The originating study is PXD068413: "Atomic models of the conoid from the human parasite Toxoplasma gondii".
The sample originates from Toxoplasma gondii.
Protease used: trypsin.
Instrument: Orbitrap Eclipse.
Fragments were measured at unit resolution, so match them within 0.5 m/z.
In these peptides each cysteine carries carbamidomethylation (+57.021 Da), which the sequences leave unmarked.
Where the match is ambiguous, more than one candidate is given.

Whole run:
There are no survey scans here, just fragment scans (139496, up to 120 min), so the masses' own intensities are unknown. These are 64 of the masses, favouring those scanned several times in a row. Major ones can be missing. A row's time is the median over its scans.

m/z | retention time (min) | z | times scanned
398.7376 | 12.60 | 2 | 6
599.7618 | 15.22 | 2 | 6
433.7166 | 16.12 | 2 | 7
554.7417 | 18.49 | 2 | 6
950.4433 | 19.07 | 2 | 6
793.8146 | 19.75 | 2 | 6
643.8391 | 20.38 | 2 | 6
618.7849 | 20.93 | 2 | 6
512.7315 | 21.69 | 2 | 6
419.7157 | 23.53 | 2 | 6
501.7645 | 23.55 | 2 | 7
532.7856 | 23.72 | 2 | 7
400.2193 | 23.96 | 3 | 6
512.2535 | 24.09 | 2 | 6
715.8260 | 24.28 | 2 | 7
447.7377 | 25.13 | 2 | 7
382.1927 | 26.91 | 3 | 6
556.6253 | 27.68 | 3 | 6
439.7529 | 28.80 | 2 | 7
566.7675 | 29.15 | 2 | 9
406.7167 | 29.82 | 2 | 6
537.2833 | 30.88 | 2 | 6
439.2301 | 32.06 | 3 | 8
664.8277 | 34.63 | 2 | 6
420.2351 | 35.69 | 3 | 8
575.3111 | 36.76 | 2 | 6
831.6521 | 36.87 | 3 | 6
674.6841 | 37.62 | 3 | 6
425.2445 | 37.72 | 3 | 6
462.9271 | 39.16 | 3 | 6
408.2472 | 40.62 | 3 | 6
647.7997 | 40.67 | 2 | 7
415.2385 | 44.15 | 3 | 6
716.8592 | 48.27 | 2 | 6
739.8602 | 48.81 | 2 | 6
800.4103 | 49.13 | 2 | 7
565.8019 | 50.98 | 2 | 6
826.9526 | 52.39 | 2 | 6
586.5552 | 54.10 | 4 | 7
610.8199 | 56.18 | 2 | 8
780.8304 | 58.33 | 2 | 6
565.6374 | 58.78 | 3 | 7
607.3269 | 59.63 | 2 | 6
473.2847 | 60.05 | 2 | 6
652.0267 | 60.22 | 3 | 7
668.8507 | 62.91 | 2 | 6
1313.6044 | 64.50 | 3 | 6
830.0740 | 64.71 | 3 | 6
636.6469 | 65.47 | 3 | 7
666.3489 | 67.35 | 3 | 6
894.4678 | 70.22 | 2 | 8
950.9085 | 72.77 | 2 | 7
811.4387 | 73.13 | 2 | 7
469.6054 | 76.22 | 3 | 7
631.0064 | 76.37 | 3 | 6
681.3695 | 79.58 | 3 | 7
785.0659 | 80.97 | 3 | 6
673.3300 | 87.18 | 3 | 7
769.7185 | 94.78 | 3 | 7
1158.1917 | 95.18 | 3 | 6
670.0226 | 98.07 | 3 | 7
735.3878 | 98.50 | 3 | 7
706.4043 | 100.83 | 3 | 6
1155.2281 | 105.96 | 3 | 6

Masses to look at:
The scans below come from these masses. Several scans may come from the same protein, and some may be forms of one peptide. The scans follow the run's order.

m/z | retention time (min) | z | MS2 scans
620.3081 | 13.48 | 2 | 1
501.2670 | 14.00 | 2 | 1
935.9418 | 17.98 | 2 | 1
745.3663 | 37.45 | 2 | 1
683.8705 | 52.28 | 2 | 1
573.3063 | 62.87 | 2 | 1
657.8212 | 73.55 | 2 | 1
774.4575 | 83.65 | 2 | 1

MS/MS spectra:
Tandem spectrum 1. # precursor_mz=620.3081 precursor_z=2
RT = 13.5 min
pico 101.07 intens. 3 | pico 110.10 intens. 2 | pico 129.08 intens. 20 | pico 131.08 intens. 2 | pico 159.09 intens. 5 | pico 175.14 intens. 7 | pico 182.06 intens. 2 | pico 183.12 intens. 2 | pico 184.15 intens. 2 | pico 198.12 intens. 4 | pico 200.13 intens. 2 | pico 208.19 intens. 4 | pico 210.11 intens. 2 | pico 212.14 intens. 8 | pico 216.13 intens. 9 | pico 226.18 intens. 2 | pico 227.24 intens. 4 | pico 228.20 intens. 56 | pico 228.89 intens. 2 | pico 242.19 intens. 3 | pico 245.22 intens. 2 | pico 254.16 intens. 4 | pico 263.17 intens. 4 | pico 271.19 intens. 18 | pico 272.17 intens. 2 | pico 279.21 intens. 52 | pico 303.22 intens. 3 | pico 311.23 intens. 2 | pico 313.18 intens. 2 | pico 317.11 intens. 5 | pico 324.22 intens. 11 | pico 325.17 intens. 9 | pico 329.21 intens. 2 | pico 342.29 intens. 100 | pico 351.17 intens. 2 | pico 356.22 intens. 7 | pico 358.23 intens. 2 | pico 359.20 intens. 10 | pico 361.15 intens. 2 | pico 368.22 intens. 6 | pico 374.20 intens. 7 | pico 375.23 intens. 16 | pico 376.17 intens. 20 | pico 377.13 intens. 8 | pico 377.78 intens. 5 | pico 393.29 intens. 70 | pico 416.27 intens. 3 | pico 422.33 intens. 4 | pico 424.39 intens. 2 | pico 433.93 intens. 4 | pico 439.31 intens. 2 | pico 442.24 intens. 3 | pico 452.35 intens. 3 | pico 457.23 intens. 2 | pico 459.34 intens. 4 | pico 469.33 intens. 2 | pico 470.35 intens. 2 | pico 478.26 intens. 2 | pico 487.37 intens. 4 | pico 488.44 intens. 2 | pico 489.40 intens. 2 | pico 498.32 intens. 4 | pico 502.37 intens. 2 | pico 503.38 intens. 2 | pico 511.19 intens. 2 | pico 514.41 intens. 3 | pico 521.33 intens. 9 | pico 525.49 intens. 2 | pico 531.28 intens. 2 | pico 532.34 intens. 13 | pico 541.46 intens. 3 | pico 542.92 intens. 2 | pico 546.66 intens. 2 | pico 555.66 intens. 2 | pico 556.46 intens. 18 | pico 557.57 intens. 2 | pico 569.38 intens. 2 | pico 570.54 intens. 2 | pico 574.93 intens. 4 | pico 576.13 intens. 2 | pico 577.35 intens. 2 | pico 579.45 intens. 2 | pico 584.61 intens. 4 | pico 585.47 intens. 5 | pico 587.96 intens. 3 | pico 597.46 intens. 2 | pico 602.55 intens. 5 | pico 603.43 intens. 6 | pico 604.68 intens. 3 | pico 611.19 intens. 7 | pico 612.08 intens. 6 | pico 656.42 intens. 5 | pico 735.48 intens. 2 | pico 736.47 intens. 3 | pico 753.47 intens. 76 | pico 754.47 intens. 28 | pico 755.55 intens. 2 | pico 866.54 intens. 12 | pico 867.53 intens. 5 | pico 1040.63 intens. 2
Candidate peptides:
  ASSQLPSAHADR: 99%
Fragment annotation:
110.10 → immonium H
159.09 → b2+
175.14 → y1+
228.20 → b3-H2O+
356.22 → b4-H2O+
361.15 → y3+
374.20 → b4+
459.34 → a5+
469.33 → b5-H2O+
487.37 → b5+
498.32 → y4+
532.34 → y10-H2O++
656.42 → y6+
735.48 → y7-H2O+
736.47 → y7-NH3+
753.47 → y7+
754.47 → y7+ M+1
866.54 → y8+
867.53 → y8+ M+1

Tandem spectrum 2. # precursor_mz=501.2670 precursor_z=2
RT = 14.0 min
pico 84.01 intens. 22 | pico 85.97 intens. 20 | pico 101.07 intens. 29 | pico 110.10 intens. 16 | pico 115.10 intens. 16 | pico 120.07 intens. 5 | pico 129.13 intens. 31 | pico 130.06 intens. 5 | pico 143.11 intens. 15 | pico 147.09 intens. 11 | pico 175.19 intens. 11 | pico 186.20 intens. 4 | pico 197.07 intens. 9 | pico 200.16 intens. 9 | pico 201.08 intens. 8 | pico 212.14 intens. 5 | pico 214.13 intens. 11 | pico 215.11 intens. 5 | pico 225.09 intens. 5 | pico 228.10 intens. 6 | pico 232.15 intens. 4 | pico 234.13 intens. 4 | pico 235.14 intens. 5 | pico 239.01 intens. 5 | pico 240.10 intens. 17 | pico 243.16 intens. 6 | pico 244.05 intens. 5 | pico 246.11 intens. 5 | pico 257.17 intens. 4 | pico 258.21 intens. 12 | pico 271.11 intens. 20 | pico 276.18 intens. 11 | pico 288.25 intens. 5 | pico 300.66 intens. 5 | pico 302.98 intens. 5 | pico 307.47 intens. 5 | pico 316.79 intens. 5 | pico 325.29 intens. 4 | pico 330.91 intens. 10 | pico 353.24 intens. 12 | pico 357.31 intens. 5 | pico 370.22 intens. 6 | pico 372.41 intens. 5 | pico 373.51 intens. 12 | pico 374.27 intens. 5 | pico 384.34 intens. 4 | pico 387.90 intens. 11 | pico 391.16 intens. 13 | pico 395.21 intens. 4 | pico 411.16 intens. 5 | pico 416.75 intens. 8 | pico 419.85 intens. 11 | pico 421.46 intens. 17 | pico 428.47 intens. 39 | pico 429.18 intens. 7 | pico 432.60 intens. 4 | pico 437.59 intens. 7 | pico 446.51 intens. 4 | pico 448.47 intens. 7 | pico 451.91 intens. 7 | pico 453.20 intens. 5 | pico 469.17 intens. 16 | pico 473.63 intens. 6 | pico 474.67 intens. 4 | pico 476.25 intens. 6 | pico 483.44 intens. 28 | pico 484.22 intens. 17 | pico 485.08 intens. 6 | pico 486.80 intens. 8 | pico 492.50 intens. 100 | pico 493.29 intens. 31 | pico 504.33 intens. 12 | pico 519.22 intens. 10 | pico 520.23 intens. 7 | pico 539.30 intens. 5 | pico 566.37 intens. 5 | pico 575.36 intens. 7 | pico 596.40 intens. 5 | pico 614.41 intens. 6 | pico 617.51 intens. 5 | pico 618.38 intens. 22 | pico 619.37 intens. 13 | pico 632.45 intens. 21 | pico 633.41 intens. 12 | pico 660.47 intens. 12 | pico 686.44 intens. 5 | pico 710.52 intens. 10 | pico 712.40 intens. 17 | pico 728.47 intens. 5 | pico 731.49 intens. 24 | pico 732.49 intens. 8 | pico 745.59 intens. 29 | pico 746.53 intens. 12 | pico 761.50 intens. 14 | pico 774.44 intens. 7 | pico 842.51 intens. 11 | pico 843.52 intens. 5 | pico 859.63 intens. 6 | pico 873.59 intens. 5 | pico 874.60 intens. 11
Candidate peptides:
  AAQIVQDEK: 99%
Fragment annotation:
85.97 → immonium L/I
115.10 → a2+
129.13 → y1-H2O+
143.11 → b2+
147.09 → y1+
243.16 → a3+
258.21 → y2-H2O+
271.11 → b3+
276.18 → y2+
384.34 → b4+
391.16 → y3+
483.44 → b5+
492.50 → prec-H2O++
519.22 → y4+
618.38 → y5+
731.49 → y6+
732.49 → y6+ M+1
842.51 → y7-NH3+
843.52 → y7-NH3+ M+1
859.63 → y7+

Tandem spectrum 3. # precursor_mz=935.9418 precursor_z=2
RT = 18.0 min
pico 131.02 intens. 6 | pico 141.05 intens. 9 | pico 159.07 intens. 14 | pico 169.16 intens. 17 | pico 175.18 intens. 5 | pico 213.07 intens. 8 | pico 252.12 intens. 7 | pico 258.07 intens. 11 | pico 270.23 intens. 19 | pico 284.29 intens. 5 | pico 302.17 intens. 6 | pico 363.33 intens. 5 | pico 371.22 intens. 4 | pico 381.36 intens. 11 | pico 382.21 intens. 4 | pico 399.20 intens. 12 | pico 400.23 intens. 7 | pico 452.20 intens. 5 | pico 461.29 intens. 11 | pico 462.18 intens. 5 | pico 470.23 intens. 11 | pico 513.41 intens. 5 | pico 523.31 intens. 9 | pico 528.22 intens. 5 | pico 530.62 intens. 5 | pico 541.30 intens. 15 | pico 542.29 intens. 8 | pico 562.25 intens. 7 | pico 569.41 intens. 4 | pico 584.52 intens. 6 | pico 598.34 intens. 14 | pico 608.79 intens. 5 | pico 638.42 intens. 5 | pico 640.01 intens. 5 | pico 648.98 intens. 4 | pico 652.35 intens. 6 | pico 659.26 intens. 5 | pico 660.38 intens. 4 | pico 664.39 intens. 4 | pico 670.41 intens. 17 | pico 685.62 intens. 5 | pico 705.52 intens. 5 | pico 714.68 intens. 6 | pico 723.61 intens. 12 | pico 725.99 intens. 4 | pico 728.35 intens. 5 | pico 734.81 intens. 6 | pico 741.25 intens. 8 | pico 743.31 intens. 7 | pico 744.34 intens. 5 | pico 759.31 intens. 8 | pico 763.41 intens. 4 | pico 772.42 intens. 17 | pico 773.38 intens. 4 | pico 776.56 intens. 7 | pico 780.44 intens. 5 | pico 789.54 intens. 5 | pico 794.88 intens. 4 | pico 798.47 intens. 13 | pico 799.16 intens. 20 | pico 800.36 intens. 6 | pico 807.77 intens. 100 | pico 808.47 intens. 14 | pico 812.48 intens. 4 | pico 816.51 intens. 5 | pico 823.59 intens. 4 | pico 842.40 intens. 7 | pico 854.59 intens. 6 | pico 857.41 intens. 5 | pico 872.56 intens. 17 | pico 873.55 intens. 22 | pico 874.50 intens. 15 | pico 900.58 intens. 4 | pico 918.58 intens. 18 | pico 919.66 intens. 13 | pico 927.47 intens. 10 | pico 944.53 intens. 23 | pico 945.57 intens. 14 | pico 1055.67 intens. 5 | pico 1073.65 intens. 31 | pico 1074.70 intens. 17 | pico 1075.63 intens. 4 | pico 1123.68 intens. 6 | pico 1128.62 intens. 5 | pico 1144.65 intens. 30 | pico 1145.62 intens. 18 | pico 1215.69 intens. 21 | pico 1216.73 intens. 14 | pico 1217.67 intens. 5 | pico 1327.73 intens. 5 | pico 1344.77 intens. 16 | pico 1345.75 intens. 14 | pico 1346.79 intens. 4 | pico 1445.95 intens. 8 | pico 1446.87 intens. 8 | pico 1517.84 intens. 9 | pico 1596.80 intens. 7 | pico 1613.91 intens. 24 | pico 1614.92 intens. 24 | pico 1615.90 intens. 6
Candidate peptides:
  SAVPATEAAEATSSHGQEK: 99%
Fragment annotation:
141.05 → b2-H2O+
159.07 → b2+
461.29 → y4+
598.34 → y5+
638.42 → b7-H2O+
723.61 → y14++
772.42 → y7+
773.38 → y7+ M+1
780.44 → b9-H2O+
798.47 → b9+
807.77 → y16++
873.55 → y8+
874.50 → y8+ M+1
944.53 → y9+
945.57 → y9+ M+1
1055.67 → y10-H2O+
1073.65 → y10+
1074.70 → y10+ M+1
1144.65 → y11+
1145.62 → y11+ M+1
1215.69 → y12+
1216.73 → y12+ M+1
1327.73 → y13-NH3+
1344.77 → y13+
1345.75 → y13+ M+1
1596.80 → y16-NH3+
1613.91 → y16+
1614.92 → y16+ M+1

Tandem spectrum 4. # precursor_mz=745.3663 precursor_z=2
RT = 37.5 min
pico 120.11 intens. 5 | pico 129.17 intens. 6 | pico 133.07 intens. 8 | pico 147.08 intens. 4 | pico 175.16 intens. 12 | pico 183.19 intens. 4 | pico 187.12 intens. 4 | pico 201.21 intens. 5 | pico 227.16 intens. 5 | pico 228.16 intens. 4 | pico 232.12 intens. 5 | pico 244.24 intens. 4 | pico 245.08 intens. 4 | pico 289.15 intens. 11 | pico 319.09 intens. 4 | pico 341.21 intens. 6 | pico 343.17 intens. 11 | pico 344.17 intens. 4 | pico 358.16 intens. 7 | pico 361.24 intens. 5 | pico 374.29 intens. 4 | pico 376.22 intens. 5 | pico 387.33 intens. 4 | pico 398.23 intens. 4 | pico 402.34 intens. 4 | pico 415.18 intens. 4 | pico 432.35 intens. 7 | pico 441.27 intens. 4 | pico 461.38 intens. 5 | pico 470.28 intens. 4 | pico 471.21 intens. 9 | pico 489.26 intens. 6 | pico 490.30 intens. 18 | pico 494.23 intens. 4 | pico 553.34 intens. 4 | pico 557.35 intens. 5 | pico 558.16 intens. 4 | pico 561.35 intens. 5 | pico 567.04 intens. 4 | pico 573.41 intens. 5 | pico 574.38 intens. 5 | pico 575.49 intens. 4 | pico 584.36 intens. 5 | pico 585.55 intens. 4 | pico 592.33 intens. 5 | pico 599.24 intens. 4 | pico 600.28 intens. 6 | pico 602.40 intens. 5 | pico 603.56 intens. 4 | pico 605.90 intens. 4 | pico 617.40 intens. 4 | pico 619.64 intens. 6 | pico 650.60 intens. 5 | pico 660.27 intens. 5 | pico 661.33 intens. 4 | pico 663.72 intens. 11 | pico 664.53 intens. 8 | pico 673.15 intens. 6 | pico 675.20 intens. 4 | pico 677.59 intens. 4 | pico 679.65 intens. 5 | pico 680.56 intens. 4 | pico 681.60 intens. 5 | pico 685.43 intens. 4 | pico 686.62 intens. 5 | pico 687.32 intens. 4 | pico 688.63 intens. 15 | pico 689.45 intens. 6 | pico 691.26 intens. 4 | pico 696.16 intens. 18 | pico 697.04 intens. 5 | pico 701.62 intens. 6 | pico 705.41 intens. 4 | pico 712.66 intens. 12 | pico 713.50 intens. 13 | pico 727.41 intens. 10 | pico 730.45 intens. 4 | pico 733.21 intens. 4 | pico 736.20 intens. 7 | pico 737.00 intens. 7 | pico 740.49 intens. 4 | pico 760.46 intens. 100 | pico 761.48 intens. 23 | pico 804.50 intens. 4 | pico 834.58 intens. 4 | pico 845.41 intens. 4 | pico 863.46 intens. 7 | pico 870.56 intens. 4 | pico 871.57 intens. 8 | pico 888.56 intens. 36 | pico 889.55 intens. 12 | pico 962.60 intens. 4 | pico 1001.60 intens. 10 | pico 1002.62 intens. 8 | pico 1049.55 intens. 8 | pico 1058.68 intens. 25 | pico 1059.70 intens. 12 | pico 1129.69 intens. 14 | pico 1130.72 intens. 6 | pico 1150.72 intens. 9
Candidate peptides:
  LSCAGLQPACSAVR: 99%
Fragment annotation:
175.16 → y1+
183.19 → b2-H2O+
201.21 → b2+
343.17 → b3-H2O+
361.24 → b3+
461.38 → a5+
471.21 → b5-H2O+
489.26 → b5+
584.36 → b6-H2O+
592.33 → y5+
602.40 → b6+
713.50 → b7-NH3+
730.45 → b7+
760.46 → y7+
761.48 → y7+ M+1
888.56 → y8+
889.55 → y8+ M+1
1001.60 → y9+
1002.62 → y9+ M+1
1058.68 → y10+
1059.70 → y10+ M+1
1129.69 → y11+
1130.72 → y11+ M+1

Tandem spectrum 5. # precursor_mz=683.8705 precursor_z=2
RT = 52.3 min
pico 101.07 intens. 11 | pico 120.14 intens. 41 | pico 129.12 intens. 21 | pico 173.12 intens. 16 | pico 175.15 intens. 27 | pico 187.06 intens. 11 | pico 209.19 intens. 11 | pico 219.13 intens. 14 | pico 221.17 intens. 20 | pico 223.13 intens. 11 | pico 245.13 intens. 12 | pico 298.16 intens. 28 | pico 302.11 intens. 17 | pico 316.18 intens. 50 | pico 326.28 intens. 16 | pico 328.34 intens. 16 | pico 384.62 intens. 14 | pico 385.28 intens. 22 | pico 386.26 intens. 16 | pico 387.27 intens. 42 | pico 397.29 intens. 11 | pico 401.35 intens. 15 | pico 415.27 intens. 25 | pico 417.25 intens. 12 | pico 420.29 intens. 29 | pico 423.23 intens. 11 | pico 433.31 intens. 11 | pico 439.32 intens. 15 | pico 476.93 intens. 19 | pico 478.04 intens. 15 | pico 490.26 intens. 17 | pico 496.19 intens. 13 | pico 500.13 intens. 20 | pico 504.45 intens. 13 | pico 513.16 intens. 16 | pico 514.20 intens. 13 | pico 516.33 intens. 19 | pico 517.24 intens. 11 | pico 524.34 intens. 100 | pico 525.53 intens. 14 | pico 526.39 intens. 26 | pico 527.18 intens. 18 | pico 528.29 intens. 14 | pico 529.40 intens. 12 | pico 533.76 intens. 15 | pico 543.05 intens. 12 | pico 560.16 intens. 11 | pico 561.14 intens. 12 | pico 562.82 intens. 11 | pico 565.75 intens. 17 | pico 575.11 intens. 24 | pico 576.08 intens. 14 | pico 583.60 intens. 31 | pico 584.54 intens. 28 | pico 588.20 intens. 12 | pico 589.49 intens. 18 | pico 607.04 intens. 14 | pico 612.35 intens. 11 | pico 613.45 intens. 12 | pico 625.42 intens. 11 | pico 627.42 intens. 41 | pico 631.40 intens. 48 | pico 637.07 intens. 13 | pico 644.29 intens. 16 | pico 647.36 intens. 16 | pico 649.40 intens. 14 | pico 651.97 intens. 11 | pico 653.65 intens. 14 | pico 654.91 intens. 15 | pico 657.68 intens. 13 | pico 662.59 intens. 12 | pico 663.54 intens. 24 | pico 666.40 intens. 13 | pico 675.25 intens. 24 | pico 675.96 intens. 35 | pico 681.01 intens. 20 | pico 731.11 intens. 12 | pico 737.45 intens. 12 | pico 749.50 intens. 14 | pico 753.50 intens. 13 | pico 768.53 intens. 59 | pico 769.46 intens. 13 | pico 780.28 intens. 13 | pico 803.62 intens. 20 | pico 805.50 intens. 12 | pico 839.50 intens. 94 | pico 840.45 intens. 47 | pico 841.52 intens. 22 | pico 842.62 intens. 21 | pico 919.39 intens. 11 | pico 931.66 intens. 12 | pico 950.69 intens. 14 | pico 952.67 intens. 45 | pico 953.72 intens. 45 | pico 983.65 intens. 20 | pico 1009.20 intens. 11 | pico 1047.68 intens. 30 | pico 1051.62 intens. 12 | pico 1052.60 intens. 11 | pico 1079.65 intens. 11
Candidate peptides:
  LSDVLAHDDIIR: 99%
Fragment annotation:
173.12 → a2+
175.15 → y1+
298.16 → b3-H2O+
316.18 → b3+
387.27 → a4+
397.29 → b4-H2O+
401.35 → y3+
415.27 → b4+
420.29 → y7++
476.93 → y8++
516.33 → y4+
526.39 → y9++
627.42 → y11++
631.40 → y5+
768.53 → y6+
769.46 → y6+ M+1
839.50 → y7+
840.45 → y7+ M+1
952.67 → y8+
1051.62 → y9+
1079.65 → b10+

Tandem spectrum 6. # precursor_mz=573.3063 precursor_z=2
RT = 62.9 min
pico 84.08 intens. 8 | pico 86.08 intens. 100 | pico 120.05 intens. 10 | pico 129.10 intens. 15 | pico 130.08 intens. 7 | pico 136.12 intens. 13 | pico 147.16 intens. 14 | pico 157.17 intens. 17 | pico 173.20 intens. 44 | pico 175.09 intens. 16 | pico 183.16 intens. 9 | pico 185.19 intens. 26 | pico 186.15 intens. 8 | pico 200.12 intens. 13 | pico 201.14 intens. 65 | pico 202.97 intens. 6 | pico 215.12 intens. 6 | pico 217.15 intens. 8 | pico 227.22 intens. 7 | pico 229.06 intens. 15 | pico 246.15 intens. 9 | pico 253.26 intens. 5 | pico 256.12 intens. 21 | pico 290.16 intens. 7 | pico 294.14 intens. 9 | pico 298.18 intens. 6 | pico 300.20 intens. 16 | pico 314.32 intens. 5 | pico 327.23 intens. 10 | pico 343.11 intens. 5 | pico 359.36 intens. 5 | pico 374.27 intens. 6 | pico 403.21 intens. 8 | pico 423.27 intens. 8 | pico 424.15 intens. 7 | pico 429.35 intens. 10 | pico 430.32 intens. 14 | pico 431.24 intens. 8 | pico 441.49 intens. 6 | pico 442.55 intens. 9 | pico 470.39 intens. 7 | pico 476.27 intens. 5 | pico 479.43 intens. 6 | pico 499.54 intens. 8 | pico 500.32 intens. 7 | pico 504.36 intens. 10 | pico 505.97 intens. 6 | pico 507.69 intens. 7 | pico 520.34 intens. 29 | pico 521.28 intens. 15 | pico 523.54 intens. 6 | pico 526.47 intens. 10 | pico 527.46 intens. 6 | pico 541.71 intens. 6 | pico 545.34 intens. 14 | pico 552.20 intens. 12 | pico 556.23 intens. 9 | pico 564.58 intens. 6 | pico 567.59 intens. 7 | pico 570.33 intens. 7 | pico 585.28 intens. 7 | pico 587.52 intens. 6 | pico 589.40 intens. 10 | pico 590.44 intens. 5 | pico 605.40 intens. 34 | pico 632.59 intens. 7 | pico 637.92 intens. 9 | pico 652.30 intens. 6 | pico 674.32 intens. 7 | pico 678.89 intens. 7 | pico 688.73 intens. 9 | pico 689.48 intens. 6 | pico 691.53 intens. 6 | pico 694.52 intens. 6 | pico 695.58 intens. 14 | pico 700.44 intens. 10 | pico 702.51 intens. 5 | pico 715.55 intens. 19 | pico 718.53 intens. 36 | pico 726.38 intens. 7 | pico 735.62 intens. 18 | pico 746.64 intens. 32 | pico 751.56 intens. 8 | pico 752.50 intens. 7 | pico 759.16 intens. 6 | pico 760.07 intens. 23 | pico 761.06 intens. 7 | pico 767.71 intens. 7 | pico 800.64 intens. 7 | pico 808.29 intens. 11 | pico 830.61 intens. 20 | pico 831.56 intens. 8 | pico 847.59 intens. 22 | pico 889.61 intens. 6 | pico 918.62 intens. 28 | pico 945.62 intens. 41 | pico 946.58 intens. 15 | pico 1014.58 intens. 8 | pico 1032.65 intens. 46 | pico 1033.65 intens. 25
Candidate peptides:
  LSDDGLDALVK: 99%
Fragment annotation:
147.16 → y1+
173.20 → a2+
183.16 → b2-H2O+
201.14 → b2+
246.15 → y2+
298.18 → b3-H2O+
359.36 → y3+
403.21 → a4+
430.32 → y4+
431.24 → b4+
470.39 → b5-H2O+
545.34 → y5+
715.55 → y7+
830.61 → y8+
831.56 → y8+ M+1
945.62 → y9+
946.58 → y9+ M+1
1014.58 → y10-H2O+
1032.65 → y10+
1033.65 → y10+ M+1

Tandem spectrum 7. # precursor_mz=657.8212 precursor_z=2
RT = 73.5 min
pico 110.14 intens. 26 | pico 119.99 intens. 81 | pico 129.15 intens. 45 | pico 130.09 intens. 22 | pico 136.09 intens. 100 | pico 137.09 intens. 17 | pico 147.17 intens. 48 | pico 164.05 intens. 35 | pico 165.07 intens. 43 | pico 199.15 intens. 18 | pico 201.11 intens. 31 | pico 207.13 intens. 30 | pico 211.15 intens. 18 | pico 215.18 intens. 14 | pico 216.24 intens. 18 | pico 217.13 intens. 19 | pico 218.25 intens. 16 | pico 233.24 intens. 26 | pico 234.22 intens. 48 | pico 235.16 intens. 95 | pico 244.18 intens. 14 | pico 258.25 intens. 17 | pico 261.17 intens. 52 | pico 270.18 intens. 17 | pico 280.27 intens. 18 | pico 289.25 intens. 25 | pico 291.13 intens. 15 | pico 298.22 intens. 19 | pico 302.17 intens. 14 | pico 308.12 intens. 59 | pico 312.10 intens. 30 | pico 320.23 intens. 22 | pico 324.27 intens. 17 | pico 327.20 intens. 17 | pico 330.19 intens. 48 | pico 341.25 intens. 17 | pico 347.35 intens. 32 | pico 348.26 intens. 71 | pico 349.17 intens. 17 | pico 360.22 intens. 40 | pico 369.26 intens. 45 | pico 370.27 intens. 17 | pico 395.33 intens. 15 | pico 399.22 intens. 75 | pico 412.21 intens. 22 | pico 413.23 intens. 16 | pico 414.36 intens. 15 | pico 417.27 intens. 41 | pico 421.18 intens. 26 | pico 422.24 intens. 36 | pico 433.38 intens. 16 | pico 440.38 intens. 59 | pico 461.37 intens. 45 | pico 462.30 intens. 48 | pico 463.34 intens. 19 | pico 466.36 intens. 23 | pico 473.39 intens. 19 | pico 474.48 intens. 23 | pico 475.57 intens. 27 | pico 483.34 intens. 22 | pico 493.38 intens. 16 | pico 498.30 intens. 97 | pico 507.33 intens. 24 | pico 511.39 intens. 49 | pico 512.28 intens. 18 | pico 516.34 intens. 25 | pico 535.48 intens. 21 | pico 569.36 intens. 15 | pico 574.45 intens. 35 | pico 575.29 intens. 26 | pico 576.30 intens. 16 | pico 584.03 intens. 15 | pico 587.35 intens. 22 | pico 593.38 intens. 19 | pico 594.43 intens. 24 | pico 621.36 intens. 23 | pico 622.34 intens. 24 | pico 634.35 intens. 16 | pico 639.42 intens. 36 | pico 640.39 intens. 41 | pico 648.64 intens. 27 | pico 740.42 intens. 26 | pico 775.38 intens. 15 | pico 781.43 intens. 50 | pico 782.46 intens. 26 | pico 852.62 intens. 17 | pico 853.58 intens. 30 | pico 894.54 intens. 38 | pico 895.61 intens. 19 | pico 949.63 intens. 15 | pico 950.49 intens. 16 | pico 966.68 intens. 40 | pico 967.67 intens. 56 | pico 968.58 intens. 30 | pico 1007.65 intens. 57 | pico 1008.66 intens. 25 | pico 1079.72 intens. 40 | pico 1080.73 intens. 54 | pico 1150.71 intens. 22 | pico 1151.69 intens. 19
Candidate peptides:
  FCLICNFVNK: 99%
Fragment annotation:
129.15 → y1-H2O+
147.17 → y1+
244.18 → y2-NH3+
261.17 → y2+
308.12 → b2+
360.22 → y3+
421.18 → b3+
507.33 → y4+
516.34 → b4-H2O+
621.36 → y5+
781.43 → y6+
782.46 → y6+ M+1
894.54 → y7+
895.61 → y7+ M+1
1007.65 → y8+
1008.66 → y8+ M+1

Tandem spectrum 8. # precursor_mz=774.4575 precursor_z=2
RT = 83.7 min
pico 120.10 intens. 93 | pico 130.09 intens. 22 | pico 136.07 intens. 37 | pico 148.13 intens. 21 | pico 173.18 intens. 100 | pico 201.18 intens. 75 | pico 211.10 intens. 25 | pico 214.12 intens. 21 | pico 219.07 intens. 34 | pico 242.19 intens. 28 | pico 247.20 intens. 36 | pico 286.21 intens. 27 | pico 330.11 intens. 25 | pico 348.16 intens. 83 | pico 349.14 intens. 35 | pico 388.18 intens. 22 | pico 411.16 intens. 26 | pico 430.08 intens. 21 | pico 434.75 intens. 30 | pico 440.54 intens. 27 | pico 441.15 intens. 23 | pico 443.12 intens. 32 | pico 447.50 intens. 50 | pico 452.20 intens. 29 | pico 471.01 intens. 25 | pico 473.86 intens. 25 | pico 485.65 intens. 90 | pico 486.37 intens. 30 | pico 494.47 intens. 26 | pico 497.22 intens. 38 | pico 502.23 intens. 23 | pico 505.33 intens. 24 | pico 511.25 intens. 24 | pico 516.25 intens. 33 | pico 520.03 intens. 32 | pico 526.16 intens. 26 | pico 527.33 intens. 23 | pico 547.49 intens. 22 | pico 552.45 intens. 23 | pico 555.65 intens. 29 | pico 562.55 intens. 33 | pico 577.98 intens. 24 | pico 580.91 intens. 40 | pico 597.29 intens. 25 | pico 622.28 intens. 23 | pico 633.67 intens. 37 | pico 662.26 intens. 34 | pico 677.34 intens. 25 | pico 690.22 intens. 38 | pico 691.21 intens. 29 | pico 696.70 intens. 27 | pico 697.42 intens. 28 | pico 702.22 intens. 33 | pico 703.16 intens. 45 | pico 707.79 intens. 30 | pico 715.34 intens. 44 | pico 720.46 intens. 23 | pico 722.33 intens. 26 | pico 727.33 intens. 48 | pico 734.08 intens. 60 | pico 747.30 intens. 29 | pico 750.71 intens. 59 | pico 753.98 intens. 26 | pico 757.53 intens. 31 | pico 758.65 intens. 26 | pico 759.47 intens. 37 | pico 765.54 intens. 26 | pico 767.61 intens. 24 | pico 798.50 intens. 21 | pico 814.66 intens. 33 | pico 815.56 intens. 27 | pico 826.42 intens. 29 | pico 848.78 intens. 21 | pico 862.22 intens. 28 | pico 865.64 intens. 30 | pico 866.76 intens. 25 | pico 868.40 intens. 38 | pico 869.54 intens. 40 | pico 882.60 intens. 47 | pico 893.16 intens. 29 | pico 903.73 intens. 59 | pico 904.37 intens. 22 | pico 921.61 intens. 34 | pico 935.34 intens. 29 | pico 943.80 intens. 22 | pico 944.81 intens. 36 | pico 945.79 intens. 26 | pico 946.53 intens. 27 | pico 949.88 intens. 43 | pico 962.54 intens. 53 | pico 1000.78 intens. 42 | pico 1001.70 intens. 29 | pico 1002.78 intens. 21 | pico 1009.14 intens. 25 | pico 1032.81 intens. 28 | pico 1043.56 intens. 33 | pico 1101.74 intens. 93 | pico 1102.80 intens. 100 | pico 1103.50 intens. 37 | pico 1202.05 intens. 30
Candidate peptides:
  TVFVTSVSPLLSVAK: 90%
Fragment annotation:
120.10 → immonium F
130.09 → y1-NH3+
173.18 → a2+
201.18 → b2+
330.11 → b3-H2O+
348.16 → b3+
447.50 → b4+
727.33 → y7+
765.54 → prec-H2O++
814.66 → y8+
1000.78 → y10+
1001.70 → y10+ M+1
1101.74 → y11+

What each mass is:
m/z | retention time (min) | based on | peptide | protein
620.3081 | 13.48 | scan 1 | ASSQLPSAHADR | Replication factor C, subunit 5, putative (S8FBY4)
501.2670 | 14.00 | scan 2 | AAQIVQDEK | Replication factor C, subunit 5, putative (S8FBY4)
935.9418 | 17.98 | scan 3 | SAVPATEAAEATSSHGQEK | Replication factor C, subunit 5, putative (S8FBY4)
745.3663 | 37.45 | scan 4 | LSCAGLQPACSAVR | Ribosomal RNA-processing protein 7 C-terminal domain-containing protein (A0A7J6K2B9)
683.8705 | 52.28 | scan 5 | LSDVLAHDDIIR | Replication factor C, subunit 5, putative (S8FBY4)
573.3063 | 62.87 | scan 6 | LSDDGLDALVK | Replication factor C, subunit 5, putative (S8FBY4)
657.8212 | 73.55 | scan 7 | FCLICNFVNK | Replication factor C, subunit 5, putative (S8FBY4)
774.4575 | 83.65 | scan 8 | TVFVTSVSPLLSVAK | Ribosomal RNA-processing protein 7 C-terminal domain-containing protein (A0A7J6K2B9)

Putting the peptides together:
- Scans 1, 2, 3, 5, 6 and 7: 6 peptides of Replication factor C, subunit 5, putative (TGME49_213000, S8FBY4). These scans cover residues 21-32, 45-56, 120-138, 178-187, 213-221 and 224-234 of its 372 residues.
- Scans 4 and 8: 2 peptides of Ribosomal RNA-processing protein 7 C-terminal domain-containing protein (TGRH88_071580, A0A7J6K2B9). These scans cover residues 64-78 and 118-131 of its 376 residues.